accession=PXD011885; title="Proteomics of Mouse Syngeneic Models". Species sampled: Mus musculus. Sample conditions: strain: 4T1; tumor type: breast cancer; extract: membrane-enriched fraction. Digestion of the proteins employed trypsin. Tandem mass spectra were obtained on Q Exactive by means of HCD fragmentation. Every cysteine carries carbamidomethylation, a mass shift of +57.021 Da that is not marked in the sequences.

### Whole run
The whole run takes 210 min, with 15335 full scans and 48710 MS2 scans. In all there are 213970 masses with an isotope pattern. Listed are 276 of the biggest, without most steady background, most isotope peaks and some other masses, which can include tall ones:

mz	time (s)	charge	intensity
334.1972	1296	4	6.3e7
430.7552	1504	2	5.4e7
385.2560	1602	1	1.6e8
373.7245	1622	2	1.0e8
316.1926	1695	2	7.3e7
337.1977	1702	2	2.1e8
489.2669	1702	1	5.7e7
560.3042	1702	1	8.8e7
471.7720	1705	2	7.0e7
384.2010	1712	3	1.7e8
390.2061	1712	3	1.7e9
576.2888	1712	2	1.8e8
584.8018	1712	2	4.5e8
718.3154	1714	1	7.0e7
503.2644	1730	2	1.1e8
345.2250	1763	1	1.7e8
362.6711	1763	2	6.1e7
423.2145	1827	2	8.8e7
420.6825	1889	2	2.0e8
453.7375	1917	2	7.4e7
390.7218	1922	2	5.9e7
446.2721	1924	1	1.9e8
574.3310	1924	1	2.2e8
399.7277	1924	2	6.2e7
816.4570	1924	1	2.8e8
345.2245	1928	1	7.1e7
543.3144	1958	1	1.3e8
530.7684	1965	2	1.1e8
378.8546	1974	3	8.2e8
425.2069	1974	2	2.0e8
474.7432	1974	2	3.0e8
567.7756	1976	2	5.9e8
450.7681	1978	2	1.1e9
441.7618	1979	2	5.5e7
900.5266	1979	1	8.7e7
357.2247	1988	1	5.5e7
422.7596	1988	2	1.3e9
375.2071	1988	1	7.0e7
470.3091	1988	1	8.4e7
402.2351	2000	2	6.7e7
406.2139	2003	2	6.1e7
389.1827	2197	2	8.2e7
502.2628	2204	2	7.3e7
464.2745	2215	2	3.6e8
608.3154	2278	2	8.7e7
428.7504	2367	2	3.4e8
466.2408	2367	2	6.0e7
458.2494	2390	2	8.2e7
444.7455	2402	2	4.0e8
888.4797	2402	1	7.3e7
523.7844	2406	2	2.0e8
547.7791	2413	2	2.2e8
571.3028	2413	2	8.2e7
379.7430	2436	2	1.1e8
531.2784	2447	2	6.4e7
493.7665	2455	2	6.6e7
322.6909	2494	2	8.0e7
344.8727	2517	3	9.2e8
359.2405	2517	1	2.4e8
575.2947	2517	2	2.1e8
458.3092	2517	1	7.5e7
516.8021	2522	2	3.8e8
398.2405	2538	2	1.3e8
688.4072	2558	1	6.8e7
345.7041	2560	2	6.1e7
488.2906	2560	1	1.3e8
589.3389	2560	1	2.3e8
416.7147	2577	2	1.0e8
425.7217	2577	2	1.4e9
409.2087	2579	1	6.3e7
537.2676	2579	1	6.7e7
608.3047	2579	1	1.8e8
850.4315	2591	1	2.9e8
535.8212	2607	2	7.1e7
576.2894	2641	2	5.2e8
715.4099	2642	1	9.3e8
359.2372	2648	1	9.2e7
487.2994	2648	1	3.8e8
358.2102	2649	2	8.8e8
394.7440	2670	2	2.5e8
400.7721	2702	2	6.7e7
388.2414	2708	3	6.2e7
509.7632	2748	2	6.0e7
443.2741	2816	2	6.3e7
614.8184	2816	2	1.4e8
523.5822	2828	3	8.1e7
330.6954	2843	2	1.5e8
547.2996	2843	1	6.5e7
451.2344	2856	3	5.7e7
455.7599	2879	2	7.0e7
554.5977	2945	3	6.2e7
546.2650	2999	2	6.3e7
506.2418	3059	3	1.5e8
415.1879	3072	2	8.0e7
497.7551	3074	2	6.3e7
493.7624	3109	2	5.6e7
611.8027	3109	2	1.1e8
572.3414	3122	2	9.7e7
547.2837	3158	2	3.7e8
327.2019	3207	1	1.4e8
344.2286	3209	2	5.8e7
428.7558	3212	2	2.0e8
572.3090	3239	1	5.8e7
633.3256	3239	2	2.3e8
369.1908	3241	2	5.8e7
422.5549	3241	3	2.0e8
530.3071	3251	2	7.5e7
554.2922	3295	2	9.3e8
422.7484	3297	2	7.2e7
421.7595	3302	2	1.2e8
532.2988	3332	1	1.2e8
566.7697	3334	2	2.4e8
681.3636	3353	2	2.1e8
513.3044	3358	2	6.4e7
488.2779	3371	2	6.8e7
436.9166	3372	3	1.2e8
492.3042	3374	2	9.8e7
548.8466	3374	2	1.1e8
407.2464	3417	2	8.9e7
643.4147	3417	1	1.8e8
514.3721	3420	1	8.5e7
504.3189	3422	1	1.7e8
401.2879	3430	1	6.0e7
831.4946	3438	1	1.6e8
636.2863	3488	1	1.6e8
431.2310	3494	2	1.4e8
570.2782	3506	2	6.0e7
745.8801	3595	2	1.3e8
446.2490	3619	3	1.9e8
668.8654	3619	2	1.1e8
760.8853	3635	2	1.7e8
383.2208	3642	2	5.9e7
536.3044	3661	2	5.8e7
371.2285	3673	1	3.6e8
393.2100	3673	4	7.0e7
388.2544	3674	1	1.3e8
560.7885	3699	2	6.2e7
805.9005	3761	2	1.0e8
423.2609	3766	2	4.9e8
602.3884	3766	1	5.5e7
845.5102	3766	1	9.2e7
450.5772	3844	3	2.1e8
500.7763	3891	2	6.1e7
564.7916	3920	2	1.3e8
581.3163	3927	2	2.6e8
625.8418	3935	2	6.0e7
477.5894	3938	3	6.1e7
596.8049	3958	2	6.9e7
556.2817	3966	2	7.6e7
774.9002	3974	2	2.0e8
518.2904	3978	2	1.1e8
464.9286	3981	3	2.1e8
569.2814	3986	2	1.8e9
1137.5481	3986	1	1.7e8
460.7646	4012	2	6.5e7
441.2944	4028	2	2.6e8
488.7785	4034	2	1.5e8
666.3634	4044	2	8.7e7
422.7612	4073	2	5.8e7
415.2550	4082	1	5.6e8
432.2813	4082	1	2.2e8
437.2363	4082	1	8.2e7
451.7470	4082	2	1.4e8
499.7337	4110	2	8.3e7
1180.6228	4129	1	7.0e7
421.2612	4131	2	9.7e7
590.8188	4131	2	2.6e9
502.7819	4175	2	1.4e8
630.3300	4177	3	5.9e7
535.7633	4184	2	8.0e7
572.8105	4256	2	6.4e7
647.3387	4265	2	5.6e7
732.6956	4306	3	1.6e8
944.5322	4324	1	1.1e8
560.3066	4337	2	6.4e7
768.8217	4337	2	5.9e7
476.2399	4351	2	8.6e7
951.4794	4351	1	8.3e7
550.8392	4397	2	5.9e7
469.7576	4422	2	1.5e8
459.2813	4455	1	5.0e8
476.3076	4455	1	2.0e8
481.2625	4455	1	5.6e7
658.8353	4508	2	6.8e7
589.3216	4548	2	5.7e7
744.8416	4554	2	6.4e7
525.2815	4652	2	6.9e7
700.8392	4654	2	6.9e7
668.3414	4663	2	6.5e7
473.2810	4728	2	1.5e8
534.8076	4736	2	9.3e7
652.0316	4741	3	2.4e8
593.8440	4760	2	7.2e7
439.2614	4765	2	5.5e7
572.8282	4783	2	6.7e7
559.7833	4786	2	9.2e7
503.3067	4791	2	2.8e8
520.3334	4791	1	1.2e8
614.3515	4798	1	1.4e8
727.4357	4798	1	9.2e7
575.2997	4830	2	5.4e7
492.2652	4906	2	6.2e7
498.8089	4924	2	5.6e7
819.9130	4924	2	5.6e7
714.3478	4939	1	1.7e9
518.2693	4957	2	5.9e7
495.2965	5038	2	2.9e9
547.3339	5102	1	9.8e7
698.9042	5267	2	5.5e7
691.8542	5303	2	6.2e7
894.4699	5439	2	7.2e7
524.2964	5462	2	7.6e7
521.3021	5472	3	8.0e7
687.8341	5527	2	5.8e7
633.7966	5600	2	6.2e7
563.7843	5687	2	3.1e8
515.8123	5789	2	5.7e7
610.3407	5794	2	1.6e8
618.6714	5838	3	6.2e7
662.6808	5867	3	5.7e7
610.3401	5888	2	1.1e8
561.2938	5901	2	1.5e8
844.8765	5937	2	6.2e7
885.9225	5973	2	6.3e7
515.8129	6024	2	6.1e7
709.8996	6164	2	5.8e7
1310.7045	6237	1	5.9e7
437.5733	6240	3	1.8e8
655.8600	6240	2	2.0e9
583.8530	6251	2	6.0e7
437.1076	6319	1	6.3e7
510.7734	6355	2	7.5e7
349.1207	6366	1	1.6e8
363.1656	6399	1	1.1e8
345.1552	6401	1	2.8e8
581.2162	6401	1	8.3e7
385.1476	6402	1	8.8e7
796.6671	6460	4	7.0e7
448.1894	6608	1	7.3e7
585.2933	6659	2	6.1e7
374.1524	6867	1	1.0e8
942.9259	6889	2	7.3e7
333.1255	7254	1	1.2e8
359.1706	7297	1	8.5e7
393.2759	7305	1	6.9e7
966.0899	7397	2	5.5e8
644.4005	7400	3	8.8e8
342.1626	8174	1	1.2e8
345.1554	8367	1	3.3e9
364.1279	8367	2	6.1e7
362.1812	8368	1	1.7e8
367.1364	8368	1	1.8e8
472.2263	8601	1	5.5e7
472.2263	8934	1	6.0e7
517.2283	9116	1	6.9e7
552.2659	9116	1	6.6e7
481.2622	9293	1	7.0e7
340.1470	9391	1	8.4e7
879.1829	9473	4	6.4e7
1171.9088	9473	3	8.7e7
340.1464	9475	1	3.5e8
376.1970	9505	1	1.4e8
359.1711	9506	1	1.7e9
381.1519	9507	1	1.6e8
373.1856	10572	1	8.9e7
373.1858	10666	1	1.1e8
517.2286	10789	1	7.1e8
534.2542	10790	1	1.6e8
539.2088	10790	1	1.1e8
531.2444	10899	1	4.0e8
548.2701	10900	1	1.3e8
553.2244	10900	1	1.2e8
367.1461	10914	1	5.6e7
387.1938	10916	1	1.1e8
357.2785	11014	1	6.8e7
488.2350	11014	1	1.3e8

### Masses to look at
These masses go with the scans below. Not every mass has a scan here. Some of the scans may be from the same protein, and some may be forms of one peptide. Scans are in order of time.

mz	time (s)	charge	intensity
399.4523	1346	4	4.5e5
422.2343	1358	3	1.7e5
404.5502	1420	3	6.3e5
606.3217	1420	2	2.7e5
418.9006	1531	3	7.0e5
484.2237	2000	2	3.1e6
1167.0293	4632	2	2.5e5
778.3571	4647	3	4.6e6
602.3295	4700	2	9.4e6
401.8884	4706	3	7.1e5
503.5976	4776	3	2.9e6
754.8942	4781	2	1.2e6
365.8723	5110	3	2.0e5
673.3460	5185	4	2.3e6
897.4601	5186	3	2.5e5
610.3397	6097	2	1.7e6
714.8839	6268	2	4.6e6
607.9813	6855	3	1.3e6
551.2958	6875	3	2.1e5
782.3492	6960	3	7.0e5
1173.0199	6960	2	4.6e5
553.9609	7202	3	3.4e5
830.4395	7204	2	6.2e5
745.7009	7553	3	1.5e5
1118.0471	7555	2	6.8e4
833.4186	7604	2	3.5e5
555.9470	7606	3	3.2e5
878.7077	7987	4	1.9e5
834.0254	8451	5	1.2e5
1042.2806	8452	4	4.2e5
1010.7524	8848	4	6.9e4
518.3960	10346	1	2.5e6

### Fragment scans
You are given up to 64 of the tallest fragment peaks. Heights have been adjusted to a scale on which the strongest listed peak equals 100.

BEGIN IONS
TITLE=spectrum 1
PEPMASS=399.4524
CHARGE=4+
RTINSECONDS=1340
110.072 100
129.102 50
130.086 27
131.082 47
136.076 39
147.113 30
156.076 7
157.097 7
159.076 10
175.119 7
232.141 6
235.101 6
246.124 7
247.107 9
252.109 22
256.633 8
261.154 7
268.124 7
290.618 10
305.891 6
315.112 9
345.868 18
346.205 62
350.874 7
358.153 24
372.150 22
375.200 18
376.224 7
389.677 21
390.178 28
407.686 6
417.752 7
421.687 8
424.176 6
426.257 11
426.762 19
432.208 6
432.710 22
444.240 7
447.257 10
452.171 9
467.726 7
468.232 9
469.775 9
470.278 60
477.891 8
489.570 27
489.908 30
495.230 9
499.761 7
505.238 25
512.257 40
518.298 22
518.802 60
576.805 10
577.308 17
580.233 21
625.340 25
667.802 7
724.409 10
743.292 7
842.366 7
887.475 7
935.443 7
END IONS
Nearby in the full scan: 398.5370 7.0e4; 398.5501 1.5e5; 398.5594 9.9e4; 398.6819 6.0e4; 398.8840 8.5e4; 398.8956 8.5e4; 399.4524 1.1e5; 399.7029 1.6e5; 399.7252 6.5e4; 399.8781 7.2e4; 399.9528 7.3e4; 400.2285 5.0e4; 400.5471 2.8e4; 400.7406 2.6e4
What each peak is: 147.11: y1 +K | 261.15: y2 +N | 131.08: y2²⁺ | 375.20: y3 +N | 512.26: y4 +H | 256.63: y4²⁺ | 625.34: y5 +I | 724.41: y6 +V | 887.48: y7 +Y | 444.24: y7²⁺ | 576.81: y9²⁺ +HQ | 489.57: y12³⁺ +PGC | 129.10: y1-H2O | 130.09: y1-NH3 | 495.23: y4-NH3 | 499.76: y8-NH3²⁺ | 315.11: PGC internal | 376.22: YVI internal | 452.17: PGCH internal | 580.23: PGCHQ internal | 743.29: PGCHQY internal | 110.07: immonium H | 136.08: immonium Y | 489.91: y12³⁺ 13C
Rank 1: KPGCHQYVIHNNK
Match confidence: 99%
Source protein: Insulin receptor (Insr, P15208)

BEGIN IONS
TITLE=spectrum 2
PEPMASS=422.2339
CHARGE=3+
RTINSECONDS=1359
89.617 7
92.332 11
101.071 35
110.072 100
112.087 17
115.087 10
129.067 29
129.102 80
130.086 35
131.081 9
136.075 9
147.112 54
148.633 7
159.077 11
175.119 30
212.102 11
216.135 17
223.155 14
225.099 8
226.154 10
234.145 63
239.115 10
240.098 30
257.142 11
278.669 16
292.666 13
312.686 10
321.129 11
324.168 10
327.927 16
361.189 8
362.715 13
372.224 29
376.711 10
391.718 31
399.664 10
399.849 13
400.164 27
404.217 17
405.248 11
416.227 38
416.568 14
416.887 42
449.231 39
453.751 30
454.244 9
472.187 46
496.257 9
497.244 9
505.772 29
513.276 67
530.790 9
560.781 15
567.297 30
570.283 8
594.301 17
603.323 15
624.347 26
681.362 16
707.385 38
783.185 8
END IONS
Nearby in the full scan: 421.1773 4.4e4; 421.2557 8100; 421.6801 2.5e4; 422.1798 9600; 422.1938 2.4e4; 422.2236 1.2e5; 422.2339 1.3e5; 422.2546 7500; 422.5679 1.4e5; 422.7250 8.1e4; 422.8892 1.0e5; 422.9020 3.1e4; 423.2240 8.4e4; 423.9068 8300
What each peak is: 175.12: y1 +R | 416.23: y4 +GPS | 513.28: y5 +P | 257.14: y5²⁺ | 681.36: y7 +PA | 292.67: b5²⁺ | 376.71: b7²⁺ +PA | 453.75: b9²⁺ +PG | 496.26: y5-NH3 | 567.30: b5-NH3 | 112.09: immonium R-NH3
Rank 1: RRPSSPAPGPSR
Match confidence: 90%
Source protein: Histone H3-like centromeric protein A (Cenpa, O35216)

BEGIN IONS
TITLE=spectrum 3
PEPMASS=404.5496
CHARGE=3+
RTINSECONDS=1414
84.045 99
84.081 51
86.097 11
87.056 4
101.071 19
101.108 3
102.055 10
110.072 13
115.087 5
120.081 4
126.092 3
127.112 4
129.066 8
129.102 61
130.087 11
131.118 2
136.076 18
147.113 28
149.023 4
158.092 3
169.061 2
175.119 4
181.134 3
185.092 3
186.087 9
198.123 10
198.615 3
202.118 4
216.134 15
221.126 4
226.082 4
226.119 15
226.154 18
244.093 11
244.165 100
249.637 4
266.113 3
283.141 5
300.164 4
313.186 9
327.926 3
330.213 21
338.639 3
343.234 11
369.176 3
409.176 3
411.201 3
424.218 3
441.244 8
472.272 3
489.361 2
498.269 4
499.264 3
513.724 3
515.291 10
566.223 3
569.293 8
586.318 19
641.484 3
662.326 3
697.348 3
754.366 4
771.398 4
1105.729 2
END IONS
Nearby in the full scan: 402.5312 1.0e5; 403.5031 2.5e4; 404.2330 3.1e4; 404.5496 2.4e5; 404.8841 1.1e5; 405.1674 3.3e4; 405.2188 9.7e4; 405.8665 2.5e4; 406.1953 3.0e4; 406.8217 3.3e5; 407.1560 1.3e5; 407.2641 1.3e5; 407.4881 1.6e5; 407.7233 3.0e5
What each peak is: 147.11: y1 +K | 244.17: y2 +P | 343.23: y3 +V | 472.27: y4 +E | 586.32: y5 +N | 771.40: y7 +GQ | 216.13: b2 +KS | 313.19: b3 +P | 441.24: b4 +Q | 221.13: b4²⁺ | 498.27: b5 +G | 249.64: b5²⁺ | 129.10: y1-H2O | 130.09: y1-NH3 | 226.15: y2-H2O | 569.29: y5-NH3 | 697.35: y6-NH3 | 754.37: y7-NH3 | 198.12: b2-H2O | 424.22: b4-NH3 | 101.11: a1 | 283.14: PQG internal | 411.20: PQGQ internal | 84.05: immonium E-H2O | 84.08: immonium K-NH3 | 87.06: immonium N | 101.07: immonium Q | 102.06: immonium E
Rank 1: KSPQGQNEVPK
Match confidence: 90%
Source protein: pre-rRNA 2'-O-ribose RNA methyltransferase FTSJ3 (Ftsj3, Q9DBE9)

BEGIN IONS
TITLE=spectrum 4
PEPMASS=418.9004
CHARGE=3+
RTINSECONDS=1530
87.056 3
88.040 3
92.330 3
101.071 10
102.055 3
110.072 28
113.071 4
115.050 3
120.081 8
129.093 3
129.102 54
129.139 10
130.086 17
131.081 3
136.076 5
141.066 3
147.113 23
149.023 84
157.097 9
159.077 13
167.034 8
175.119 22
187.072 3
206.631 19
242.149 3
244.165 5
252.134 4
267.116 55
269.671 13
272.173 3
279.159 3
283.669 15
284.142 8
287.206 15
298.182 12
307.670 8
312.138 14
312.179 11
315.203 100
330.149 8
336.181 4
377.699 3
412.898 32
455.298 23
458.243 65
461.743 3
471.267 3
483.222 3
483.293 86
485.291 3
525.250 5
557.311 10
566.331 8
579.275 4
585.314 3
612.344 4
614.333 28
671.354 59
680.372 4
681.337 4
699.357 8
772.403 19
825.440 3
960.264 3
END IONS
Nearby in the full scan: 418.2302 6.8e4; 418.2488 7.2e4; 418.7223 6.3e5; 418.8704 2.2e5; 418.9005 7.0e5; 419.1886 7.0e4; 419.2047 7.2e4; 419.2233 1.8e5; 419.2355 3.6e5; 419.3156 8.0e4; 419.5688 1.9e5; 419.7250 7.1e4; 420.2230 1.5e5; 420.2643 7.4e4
What each peak is: none made
Rank 1: no peptide assigned

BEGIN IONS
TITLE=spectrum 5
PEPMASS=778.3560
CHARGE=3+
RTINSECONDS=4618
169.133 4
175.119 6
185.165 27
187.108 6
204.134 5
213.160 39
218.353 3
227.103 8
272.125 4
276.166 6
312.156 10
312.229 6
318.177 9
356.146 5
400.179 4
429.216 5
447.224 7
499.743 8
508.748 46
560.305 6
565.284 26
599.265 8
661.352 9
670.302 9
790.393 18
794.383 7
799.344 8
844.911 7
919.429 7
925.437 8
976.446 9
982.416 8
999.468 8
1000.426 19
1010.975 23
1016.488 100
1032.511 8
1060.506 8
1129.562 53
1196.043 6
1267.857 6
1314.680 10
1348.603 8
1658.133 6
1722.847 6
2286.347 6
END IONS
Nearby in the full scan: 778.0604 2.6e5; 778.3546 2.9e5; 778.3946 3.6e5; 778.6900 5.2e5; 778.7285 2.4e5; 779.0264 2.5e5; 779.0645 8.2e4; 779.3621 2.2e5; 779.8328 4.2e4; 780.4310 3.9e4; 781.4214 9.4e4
What each peak is: 204.13: y2 +GK | 318.18: y3 +N | 447.22: y4 +E | 560.31: y5 +L | 661.35: y6 +T | 790.39: y7 +E | 919.43: y8 +E | 1016.49: y9 +P | 508.75: y9²⁺ | 1348.60: y13 | 187.11: b2 +SV | 999.47: y9-NH3 | 499.74: y9-H2O²⁺ | 272.13: AEA internal | 312.16: PVD internal | 356.15: PEE internal | 400.18: AEAQ internal | 599.27: PVDSAE internal
Rank 1: SVPVDSAEAQSGGMPEETLENGK via the M+1 peak
Match confidence: 90%
Source protein: ATP-dependent RNA helicase DDX18 (Ddx18, Q8K363)

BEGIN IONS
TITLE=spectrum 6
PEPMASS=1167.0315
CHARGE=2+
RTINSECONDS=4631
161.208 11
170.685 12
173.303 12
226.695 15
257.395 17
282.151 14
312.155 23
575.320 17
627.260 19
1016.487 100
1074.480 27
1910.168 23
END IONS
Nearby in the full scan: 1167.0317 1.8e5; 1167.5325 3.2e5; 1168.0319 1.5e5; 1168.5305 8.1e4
What each peak is: 1016.49: b8 | 312.16: b3-H2O
Rank 1: ETVKFM(ox)YTDWADRDSPEAR
Match confidence: 60%
Source protein: Neuroligin 4-like (Nlgn4l, B0F2B4), if the peptide is right

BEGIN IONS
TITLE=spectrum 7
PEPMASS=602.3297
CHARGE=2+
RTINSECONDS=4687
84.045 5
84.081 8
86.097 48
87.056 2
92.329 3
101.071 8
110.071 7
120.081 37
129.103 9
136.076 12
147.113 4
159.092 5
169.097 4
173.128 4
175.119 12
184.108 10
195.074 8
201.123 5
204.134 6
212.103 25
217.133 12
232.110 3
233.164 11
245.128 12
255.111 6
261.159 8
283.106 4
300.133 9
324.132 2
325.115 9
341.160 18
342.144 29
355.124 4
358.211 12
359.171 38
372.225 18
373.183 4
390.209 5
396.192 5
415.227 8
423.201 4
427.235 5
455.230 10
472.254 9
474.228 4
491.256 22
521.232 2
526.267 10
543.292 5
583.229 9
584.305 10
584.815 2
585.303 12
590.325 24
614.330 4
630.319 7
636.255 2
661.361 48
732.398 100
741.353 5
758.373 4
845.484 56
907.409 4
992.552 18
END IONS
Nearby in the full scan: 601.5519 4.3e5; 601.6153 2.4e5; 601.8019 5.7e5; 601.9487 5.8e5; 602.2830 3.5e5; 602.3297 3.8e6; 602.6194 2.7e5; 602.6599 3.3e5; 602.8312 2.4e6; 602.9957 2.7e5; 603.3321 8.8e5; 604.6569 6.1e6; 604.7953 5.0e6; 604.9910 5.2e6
What each peak is: 175.12: y1 +R | 390.21: y3 +TN | 491.26: y4 +T | 590.33: y5 +V | 661.36: y6 +A | 732.40: y7 +A | 845.48: y8 +L | 992.55: y9 +F | 212.10: b2 +NP | 359.17: b3 +F | 472.25: b4 +L | 543.29: b5 +A | 614.33: b6 +A | 373.18: y3-NH3 | 474.23: y4-NH3 | 195.07: b2-NH3 | 341.16: b3-H2O | 342.14: b3-NH3 | 455.23: b4-NH3 | 526.27: b5-NH3 | 87.06: a1 | 184.11: a2 | 173.13: VT-CO internal | 201.12: VT internal | 217.13: PF-CO internal | 233.16: FL-CO internal | 245.13: PF internal | 261.16: FL internal | 358.21: PFL internal | 86.10: immonium L/I | 120.08: immonium F
Rank 1: NPFLAAVTTNR
Match confidence: 99%
Source protein: NADPH--cytochrome P450 reductase (Por, P37040)

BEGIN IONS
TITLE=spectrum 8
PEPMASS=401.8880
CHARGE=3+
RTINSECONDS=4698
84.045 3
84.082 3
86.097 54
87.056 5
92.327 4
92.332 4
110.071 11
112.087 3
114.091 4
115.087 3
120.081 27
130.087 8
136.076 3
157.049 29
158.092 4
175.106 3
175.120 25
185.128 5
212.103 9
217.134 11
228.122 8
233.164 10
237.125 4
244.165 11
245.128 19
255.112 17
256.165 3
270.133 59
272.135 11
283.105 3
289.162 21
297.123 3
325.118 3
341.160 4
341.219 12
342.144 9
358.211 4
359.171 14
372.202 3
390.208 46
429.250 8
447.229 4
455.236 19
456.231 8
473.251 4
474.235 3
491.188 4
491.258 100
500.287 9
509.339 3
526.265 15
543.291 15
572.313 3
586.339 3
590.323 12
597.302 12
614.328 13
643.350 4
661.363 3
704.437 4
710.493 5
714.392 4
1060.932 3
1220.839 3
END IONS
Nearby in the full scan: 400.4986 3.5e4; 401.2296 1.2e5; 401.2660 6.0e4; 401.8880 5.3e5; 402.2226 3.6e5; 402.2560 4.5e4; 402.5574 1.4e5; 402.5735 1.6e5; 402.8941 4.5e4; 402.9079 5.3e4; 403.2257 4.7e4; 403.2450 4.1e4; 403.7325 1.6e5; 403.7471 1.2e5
The same neutral mass as scan 7, at another charge and at about the same time. Recurring here: scan 7's b3, b5, b6, y1, y3, y4, y5 and y6.
What each peak is: 175.12: y1 +R | 289.16: y2 +N | 390.21: y3 +T | 491.26: y4 +T | 590.32: y5 +V | 661.36: y6 +A | 212.10: b2 +NP | 359.17: b3 +F | 543.29: b5 +LA | 614.33: b6 +A | 158.09: y1-NH3 | 272.14: y2-NH3 | 372.20: y3-H2O | 473.25: y4-H2O | 474.24: y4-NH3 | 237.13: y4-H2O²⁺ | 572.31: y5-H2O | 643.35: y6-H2O | 714.39: y7-H2O | 341.16: b3-H2O | 342.14: b3-NH3 | 526.27: b5-NH3 | 597.30: b6-NH3 | 87.06: a1 | 185.13: LA internal | 217.13: PF-CO internal | 245.13: PF internal | 256.17: LAA internal | 358.21: PFL internal | 429.25: PFLA internal | 500.29: PFLAA internal | 86.10: immonium L/I | 112.09: immonium R-NH3 | 120.08: immonium F
Rank 1: NPFLAAVTTNR
Match confidence: 99%
Source protein: NADPH--cytochrome P450 reductase (Por, P37040)

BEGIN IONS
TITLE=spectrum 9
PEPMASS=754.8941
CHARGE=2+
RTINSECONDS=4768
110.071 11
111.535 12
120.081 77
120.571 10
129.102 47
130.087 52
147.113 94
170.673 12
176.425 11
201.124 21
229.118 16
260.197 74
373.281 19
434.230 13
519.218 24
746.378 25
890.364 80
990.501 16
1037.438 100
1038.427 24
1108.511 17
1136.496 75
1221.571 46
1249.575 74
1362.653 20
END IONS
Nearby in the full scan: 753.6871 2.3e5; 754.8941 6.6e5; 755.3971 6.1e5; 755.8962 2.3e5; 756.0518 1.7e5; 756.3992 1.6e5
What each peak is: 147.11: y1 +K | 260.20: y2 +I | 373.28: y3 +L | 890.36: b7 | 1037.44: b8 +F | 519.22: b8²⁺ | 1136.50: b9 +V | 1249.58: b10 +L | 1362.65: b11 +I | 129.10: y1-H2O | 130.09: y1-NH3 | 1108.51: a9 | 746.38: parent-NH3²⁺ | 120.08: immonium F
Rank 1: RTEMENEFVLIK
Match confidence: 90%
Source protein: Keratin, type II cytoskeletal 8 (Krt8, P11679) (or a close relative)

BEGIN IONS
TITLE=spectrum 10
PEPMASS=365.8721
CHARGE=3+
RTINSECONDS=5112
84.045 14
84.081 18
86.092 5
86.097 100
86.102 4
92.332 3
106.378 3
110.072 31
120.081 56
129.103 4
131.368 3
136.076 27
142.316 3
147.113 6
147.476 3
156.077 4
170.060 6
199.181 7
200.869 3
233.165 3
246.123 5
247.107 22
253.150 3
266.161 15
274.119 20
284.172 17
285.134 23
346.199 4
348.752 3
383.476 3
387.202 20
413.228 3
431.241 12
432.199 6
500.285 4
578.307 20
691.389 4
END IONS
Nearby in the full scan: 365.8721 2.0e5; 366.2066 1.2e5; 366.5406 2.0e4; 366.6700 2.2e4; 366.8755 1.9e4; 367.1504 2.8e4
What each peak is: 147.11: y1 +K | 284.17: y2 +H | 431.24: y3 +F | 578.31: y4 +F | 691.39: y5 +L | 346.20: y5²⁺ | 129.10: y1-H2O | 266.16: y2-H2O | 413.23: y3-H2O | 274.12: b2-H2O | 387.20: b3-H2O | 500.29: b4-H2O | 285.13: FH internal | 432.20: FFH internal | 84.05: immonium Q-NH3 | 84.08: immonium K-NH3 | 86.10: immonium L/I | 110.07: immonium H | 120.08: immonium F | 136.08: immonium Y
Rank 1: QYLLFFHK
Match confidence: 99%
Source protein: Calcium uniporter protein, mitochondrial (Mcu, Q3UMR5)

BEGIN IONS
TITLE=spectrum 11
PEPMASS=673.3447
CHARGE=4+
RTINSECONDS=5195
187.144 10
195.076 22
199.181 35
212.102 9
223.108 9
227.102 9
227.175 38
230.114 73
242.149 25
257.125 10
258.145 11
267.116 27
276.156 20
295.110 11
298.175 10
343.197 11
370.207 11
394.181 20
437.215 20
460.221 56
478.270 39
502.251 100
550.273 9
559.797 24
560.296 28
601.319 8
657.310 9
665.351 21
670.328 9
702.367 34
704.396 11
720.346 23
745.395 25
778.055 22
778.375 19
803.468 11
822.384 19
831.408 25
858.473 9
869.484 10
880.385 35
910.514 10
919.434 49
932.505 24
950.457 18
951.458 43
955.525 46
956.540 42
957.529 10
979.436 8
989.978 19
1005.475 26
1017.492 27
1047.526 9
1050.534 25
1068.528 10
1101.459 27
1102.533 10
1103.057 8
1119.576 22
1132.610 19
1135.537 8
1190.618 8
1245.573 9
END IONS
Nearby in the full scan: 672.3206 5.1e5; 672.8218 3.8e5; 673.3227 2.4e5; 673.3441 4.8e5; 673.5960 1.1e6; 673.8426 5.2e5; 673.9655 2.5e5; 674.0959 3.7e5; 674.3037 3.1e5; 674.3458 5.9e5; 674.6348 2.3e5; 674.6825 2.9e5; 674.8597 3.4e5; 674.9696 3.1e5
What each peak is: 276.16: y2 +EK | 502.25: y4 +PE | 601.32: y5 +V | 702.37: y6 +T | 831.41: y7 +E | 1017.49: y8 +W | 1245.57: y10 +PM | 989.98: y16²⁺ | 230.11: b2 +TQ | 343.20: b3 +I | 258.15: y2-H2O | 212.10: b2-H2O | 298.18: TVP internal | 370.21: QIQ internal
Rank 1: TQIQQLPEHIKEPMWETVPEEK
Match confidence: 90%
Source protein: Small ribosomal subunit protein uS10m (Mrps10, Q80ZK0)

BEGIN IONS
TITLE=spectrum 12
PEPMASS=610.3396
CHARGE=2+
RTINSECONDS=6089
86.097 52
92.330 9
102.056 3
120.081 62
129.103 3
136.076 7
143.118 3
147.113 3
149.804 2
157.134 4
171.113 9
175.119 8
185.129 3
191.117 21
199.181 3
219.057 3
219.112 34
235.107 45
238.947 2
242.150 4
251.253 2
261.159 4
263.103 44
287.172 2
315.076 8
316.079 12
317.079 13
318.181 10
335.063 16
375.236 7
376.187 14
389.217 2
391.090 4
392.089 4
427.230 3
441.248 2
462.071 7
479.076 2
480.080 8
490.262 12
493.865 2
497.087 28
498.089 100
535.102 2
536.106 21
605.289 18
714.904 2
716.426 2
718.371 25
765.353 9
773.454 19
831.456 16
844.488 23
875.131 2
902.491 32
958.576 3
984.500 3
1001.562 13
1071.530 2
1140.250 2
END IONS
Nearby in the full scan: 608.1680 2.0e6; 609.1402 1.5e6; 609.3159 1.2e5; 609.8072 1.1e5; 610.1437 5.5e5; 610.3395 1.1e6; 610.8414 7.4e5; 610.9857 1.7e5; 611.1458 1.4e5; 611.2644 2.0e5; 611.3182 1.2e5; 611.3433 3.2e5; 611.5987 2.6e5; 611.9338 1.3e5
What each peak is: 175.12: y1 +R | 375.24: y3 +SI | 490.26: y4 +D | 605.29: y5 +D | 718.37: y6 +L | 831.46: y7 +L | 902.49: y8 +A | 1001.56: y9 +V | 219.11: b2 +FA | 318.18: b3 +V | 389.22: b4 +A | 191.12: a2 | 143.12: AV-CO internal | 157.13: AL-CO internal | 171.11: AV internal | 185.13: AL internal | 242.15: AVA internal | 86.10: immonium L/I | 120.08: immonium F
Rank 1: FAVALLDDSIR
Match confidence: 99%
Source protein: Aladin (Aaas, P58742)

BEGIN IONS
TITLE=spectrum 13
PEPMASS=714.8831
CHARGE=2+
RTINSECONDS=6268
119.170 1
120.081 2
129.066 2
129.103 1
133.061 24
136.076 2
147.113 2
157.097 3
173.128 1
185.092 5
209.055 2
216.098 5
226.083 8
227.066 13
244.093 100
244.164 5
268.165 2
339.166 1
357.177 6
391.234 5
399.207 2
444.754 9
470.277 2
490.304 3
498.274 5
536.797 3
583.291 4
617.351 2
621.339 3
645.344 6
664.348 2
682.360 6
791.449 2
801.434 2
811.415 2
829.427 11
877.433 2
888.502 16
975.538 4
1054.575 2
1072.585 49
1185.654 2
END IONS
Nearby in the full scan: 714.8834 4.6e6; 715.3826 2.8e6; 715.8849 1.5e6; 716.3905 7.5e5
What each peak is: 147.11: y1 +K | 244.16: y2 +P | 391.23: y3 +F | 490.30: y4 +V | 621.34: y5 +M | 791.45: y7 +GL | 888.50: y8 +P | 444.75: y8²⁺ | 975.54: y9 +S | 1072.59: y10 +P | 536.80: y10²⁺ | 244.09: b2 +DQ | 357.18: b3 +I | 129.10: y1-H2O | 1054.58: y10-H2O | 226.08: b2-H2O | 227.07: b2-NH3 | 339.17: b3-H2O | 216.10: a2 | 157.10: PS-CO internal | 185.09: PS internal | 268.17: PGL internal | 399.21: PGLM internal | 498.27: PGLMV internal | 583.29: PSPGLM internal | 645.34: PGLMVF internal | 120.08: immonium F
Rank 1: DQIPSPGLMVFPK
Match confidence: 90%

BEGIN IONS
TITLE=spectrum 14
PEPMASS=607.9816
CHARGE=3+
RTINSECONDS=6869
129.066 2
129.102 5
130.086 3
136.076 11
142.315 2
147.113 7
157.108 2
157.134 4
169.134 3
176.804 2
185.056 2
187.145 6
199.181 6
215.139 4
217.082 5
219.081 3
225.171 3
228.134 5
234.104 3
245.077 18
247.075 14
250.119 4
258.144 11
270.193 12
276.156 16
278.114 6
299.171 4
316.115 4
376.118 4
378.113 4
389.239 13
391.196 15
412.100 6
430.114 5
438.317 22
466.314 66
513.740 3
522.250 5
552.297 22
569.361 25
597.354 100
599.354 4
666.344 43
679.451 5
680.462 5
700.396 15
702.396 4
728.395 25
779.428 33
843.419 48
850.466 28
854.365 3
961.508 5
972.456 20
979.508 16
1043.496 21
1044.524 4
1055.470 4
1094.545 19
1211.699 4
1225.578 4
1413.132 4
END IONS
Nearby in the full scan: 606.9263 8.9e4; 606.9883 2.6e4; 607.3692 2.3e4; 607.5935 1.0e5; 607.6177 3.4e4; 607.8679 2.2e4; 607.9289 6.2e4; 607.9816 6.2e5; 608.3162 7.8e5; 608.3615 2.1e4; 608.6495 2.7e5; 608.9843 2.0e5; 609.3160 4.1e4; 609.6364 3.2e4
What each peak is: 147.11: y1 +K | 276.16: y2 +E | 389.24: y3 +L | 552.30: y4 +Y | 666.34: y5 +N | 779.43: y6 +L | 850.47: y7 +A | 979.51: y8 +E | 1094.55: y9 +D | 1225.58: y10 +M | 270.19: b2 +RL | 466.31: b4 +PV | 597.35: b5 +M | 728.40: b6 +M | 843.42: b7 +D | 972.46: b8 +E | 1043.50: b9 +A | 522.25: b9²⁺ | 129.10: y1-H2O | 130.09: y1-NH3 | 258.14: y2-H2O | 961.51: y8-H2O | 513.74: b9-NH3²⁺ | 438.32: a4 | 569.36: a5 | 700.40: a6 | 217.08: DE-CO internal | 219.08: MD-CO internal | 228.13: LN internal | 245.08: DE internal | 247.08: MD internal | 250.12: NY-CO internal | 278.11: NY internal | 299.17: ALN internal | 316.12: DEA internal | 376.12: MDE internal | 378.11: MMD internal | 391.20: LNY internal | 136.08: immonium Y
Rank 1: RLPVMMDEALNYLEK
Match confidence: 99%
Source protein: Dolichyl-phosphate beta-glucosyltransferase (Alg5, Q9DB25)

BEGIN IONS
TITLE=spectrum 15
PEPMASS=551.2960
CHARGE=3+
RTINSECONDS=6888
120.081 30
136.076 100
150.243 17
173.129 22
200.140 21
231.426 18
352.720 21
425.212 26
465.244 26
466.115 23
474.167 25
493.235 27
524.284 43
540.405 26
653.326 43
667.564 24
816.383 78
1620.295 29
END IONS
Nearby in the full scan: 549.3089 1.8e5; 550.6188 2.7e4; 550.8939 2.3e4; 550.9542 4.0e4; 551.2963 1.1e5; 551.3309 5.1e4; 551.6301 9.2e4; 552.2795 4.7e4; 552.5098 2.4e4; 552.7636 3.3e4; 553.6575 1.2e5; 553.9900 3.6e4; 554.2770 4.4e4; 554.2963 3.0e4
What each peak is: 425.21: y3 +SYR | 524.28: y4 +V | 653.33: y5 +E | 816.38: y6 +Y | 465.24: y7²⁺ +L | 493.24: b5-H2O | 136.08: immonium Y
Rank 1: EPNGLIVLYEVSYR
Match confidence: 90%
Source protein: Insulin receptor (Insr, P15208)

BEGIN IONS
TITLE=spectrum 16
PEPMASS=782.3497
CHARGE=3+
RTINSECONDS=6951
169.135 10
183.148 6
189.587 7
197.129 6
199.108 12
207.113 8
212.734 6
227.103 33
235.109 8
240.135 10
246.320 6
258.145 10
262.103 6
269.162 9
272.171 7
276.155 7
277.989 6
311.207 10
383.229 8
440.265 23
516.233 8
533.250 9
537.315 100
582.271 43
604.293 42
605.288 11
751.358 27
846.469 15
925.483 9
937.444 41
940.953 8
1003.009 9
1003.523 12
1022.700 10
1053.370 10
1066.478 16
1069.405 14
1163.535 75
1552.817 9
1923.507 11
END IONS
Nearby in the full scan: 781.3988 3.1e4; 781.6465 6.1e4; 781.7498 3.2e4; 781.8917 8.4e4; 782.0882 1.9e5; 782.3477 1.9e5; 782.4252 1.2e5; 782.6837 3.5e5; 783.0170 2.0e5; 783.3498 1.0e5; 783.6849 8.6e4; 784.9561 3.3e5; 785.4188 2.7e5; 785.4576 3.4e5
What each peak is: 276.16: y2 +EK | 533.25: y4 +QE | 604.29: y5 +A | 751.36: y6 +F | 937.44: y7 +W | 1066.48: y8 +E | 1163.54: y9 +P | 582.27: y9²⁺ | 235.11: b2 +YA | 1069.41: b9 | 258.15: y2-H2O | 516.23: y4-NH3 | 207.11: a2 | 199.11: PE-CO internal | 227.10: PE internal
Rank 1: YAFNEEEGELPEWFAQEEK
Match confidence: 99%
Source protein: pre-rRNA 2'-O-ribose RNA methyltransferase FTSJ3 (Ftsj3, Q9DBE9)

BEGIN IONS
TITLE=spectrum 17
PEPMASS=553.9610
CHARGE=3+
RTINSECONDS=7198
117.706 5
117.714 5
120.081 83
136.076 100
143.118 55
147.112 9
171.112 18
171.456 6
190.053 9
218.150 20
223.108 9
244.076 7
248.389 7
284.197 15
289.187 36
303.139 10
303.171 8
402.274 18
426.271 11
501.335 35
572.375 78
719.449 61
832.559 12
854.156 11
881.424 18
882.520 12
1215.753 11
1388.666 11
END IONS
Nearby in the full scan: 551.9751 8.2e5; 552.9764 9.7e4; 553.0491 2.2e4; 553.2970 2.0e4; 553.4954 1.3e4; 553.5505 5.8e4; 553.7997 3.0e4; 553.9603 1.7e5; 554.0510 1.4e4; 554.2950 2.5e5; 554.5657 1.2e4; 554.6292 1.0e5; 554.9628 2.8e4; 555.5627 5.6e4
What each peak is: 147.11: y1 +K | 218.15: y2 +A | 289.19: y3 +A | 402.27: y4 +L | 501.34: y5 +V | 572.38: y6 +A | 719.45: y7 +F | 882.52: y8 +Y | 171.11: b2 +AV | 284.20: b3 +L | 143.12: a2 | 120.08: immonium F | 136.08: immonium Y
Rank 1: AVLDSYEYFAVLAAK
Match confidence: 99%
Source protein: Small ribosomal subunit protein uS10m (Mrps10, Q80ZK0)

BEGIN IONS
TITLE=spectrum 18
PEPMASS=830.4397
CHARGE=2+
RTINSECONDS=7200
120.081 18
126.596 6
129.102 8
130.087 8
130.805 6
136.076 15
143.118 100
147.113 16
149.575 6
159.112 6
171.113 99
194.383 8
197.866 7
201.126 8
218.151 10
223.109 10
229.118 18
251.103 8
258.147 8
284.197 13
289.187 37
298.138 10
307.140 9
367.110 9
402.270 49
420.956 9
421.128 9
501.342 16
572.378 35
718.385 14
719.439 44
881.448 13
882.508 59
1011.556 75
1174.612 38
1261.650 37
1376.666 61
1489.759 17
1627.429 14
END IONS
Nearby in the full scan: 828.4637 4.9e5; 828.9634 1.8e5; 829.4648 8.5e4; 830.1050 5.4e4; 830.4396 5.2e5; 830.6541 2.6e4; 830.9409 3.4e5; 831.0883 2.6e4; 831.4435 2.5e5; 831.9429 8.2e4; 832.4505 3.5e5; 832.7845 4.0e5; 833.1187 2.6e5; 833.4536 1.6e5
The same neutral mass as scan 17, in a different charge state and at about the same time. Shared peaks include that scan's y1, y2, y3, y4, y5, y6, y7 and y8.
What each peak is: 147.11: y1 +K | 218.15: y2 +A | 289.19: y3 +A | 402.27: y4 +L | 501.34: y5 +V | 572.38: y6 +A | 719.44: y7 +F | 882.51: y8 +Y | 1011.56: y9 +E | 1174.61: y10 +Y | 1261.65: y11 +S | 1376.67: y12 +D | 1489.76: y13 +L | 171.11: b2 +AV | 284.20: b3 +L | 129.10: y1-H2O | 130.09: y1-NH3 | 201.13: y2-NH3 | 143.12: a2 | 223.11: SY-CO internal | 229.12: LD internal | 251.10: SY internal | 120.08: immonium F | 136.08: immonium Y
Rank 1: AVLDSYEYFAVLAAK
Match confidence: 99%
Source protein: Small ribosomal subunit protein uS10m (Mrps10, Q80ZK0)

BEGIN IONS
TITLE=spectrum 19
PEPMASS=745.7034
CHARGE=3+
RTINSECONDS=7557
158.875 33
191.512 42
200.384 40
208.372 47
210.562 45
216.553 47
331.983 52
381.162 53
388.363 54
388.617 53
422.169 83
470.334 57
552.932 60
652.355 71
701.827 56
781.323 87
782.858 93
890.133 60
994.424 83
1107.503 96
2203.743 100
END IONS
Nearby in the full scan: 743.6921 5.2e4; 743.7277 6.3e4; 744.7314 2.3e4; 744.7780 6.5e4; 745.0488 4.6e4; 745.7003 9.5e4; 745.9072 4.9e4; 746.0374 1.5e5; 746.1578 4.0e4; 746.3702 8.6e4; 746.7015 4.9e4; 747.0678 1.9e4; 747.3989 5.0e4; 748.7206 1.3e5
What each peak is: 422.17: y3 +CDK | 781.32: y6 +MLD | 994.42: y8 +NV | 1107.50: y9 +L | 782.86: y13²⁺
Rank 1: TALSIGGAPCTVLNVMLDCDK
Match confidence: 90%
Source protein: Beta-1,4-galactosyltransferase 7 (B4galt7, Q8R087)

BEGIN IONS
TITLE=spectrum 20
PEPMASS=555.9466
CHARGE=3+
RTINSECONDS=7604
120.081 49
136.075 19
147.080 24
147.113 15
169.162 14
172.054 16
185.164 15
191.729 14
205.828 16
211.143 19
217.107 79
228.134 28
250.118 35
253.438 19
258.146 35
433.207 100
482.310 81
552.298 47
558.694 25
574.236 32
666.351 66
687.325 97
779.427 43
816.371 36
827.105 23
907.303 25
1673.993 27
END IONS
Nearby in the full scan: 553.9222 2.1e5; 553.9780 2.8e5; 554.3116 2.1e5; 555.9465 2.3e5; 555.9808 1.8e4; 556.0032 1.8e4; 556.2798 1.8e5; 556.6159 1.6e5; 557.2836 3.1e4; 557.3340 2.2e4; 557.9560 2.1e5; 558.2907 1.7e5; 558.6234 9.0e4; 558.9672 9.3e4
Relative to scan 14, this peptide measures about 156.10 Da lighter. The peaks in common include that scan's y1, y4, y5 and y6. Moved by the same mass: scan 14's b7 to 687.33 (b6 here).
What each peak is: 147.11: y1 +K | 552.30: y4 +YLE | 666.35: y5 +N | 779.43: y6 +L | 211.14: b2 +LP | 687.33: b6 | 816.37: b7 +E | 258.15: y2-H2O | 574.24: PVMMD internal | 136.08: immonium Y
Rank 1: LPVMMDEALNYLEK
Match confidence: 99%
Source protein: Dolichyl-phosphate beta-glucosyltransferase (Alg5, Q9DB25)

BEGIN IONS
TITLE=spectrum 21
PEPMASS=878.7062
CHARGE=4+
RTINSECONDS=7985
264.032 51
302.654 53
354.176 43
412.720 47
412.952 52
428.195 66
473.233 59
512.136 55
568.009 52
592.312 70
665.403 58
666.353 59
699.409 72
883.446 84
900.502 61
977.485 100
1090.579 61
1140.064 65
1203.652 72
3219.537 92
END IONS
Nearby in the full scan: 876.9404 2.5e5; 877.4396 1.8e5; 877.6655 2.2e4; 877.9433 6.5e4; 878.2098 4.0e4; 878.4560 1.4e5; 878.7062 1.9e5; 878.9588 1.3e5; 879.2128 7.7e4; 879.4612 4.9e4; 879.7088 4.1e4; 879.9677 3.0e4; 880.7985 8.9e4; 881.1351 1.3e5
What each peak is: 592.31: y5 | 977.49: y8 +TFH | 1090.58: y9 +I | 1203.65: y10 +L | 666.35: y11²⁺ +Q | 883.45: b8-NH3 | 354.18: PGAQ internal | 428.20: LPCG internal | 699.41: PVFELL internal
Rank 1: NSPVFELLPCGIIQGEPGAQAQLITFHPSFNK via the M+2 peak
Match confidence: 55%
Source protein: Aladin (Aaas, P58742), if the peptide is right

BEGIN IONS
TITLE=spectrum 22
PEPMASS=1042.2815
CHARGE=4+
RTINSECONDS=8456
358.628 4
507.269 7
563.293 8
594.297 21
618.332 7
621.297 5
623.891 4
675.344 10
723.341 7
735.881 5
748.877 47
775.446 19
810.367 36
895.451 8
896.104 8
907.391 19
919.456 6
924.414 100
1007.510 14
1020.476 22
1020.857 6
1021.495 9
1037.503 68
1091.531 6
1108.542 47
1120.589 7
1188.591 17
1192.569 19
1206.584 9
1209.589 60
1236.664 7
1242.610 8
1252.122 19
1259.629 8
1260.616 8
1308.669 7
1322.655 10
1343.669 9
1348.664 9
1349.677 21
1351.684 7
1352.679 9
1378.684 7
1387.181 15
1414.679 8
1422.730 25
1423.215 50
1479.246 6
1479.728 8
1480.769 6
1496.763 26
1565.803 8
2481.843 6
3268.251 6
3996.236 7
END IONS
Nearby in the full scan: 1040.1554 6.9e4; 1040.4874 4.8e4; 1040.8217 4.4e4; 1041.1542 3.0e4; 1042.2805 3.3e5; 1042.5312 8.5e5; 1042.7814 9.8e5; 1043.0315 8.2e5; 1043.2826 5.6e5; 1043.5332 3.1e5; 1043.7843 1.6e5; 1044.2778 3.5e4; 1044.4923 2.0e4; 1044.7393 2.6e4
What each peak is: 507.27: y4 | 594.30: y5 +S | 723.34: y6 +E | 810.37: y7 +S | 924.41: y8 +N | 1037.50: y9 +L | 1108.54: y10 +A | 1209.59: y11 +T | 1322.66: y12 +I | 775.45: b8 | 618.33: b12²⁺ | 1349.68: b13 +N | 675.34: b13²⁺ | 1496.76: b14 +F | 748.88: b14²⁺ | 1351.68: b25²⁺ | 1387.18: b26²⁺ +A | 1422.73: b27²⁺ +A | 1479.25: b28²⁺ +I | 907.39: y8-NH3 | 1020.48: y9-NH3 | 1091.53: y10-NH3 | 1192.57: y11-NH3 | 1479.73: b14-NH3 | 1021.50: b19-NH3²⁺ | 1242.61: b23-H2O²⁺ | 1378.68: b26-NH3²⁺ | 563.29: PTNLH internal
Rank 1: AALPSHVVTMLDNFPTNLHPMSQLSAAITALNSESNFAR
Match confidence: 90%
Source protein: Citrate synthase, mitochondrial (Cs, Q9CZU6)

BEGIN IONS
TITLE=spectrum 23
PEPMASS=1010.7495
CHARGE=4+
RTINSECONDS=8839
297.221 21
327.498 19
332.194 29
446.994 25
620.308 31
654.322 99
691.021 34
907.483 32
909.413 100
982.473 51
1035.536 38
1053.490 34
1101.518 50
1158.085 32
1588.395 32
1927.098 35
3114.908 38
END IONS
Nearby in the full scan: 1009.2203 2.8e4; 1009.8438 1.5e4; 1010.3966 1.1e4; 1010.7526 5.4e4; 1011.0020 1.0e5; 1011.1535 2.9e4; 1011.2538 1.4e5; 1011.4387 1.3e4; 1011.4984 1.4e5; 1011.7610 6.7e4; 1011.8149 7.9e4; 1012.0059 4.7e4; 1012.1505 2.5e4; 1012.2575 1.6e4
What each peak is: 332.19: y3 +NAK | 982.47: y9 | 1053.49: y10 +A | 654.32: b12²⁺ | 1035.54: b19²⁺
Rank 1: SLRPDAENNPGRPPPTLQEMIQMTAEIADGMAYLNAK
Match confidence: 60%
Source protein: Insulin receptor (Insr, P15208), if the peptide is right

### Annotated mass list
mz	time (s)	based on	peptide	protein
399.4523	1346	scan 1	KPGCHQYVIHNNK	Insr
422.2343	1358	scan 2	RRPSSPAPGPSR	Cenpa
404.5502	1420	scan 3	KSPQGQNEVPK	Ftsj3
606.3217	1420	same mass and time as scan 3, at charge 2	KSPQGQNEVPK	Ftsj3
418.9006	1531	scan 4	unlabelled	-
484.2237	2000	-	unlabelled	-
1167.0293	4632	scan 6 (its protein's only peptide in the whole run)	ETVKFM(ox)YTDWADRDSPEAR (uncertain)	Nlgn4l, if the peptide is right (rests on one peptide)
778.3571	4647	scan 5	SVPVDSAEAQSGGMPEETLENGK via the M+1 peak	Ddx18
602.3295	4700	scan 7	NPFLAAVTTNR	Por
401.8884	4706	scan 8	NPFLAAVTTNR	Por
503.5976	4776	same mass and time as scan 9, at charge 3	RTEMENEFVLIK	Krt8 (or a close relative)
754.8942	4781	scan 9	RTEMENEFVLIK	Krt8 (or a close relative)
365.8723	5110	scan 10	QYLLFFHK	Mcu
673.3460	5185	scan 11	TQIQQLPEHIKEPMWETVPEEK	Mrps10
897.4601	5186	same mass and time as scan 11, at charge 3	TQIQQLPEHIKEPMWETVPEEK	Mrps10
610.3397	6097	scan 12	FAVALLDDSIR	Aaas
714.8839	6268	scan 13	DQIPSPGLMVFPK	-
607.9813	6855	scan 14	RLPVMMDEALNYLEK	Alg5
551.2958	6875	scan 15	EPNGLIVLYEVSYR	Insr
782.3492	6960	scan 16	YAFNEEEGELPEWFAQEEK	Ftsj3
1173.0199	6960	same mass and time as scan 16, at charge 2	YAFNEEEGELPEWFAQEEK	Ftsj3
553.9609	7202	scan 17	AVLDSYEYFAVLAAK	Mrps10
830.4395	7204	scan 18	AVLDSYEYFAVLAAK	Mrps10
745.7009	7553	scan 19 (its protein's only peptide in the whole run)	TALSIGGAPCTVLNVMLDCDK	B4galt7 (rests on one peptide)
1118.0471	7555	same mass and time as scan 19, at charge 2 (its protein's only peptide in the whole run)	TALSIGGAPCTVLNVMLDCDK	B4galt7 (rests on one peptide)
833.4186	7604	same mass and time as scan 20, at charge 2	LPVMMDEALNYLEK	Alg5
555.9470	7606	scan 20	LPVMMDEALNYLEK	Alg5
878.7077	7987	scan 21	NSPVFELLPCGIIQGEPGAQAQLITFHPSFNK via the M+2 peak (uncertain)	Aaas, if the peptide is right
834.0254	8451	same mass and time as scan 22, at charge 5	AALPSHVVTMLDNFPTNLHPMSQLSAAITALNSESNFAR	Cs
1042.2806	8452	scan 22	AALPSHVVTMLDNFPTNLHPMSQLSAAITALNSESNFAR	Cs
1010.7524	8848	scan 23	SLRPDAENNPGRPPPTLQEMIQMTAEIADGMAYLNAK (uncertain)	Insr, if the peptide is right
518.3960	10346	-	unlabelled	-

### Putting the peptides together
- Scans 1 and 15: 2 peptides of Insulin receptor (Insr, P15208). These scans cover residues 298-310 and 866-879 of its 1372 residues. Scan 23 may belong here too.
- Scans 3 and 16: 2 peptides of pre-rRNA 2'-O-ribose RNA methyltransferase FTSJ3 (Ftsj3, Q9DBE9). These scans cover residues 575-585 and 683-701 of its 838 residues.
- Scans 11, 17 and 18: 2 peptides of Small ribosomal subunit protein uS10m (Mrps10, Q80ZK0). These scans cover residues 45-59 and 134-155 of its 160 residues.
- Scans 14 and 20: 2 peptides of Dolichyl-phosphate beta-glucosyltransferase (Alg5, Q9DB25). These scans cover residues 79-93 of its 324 residues.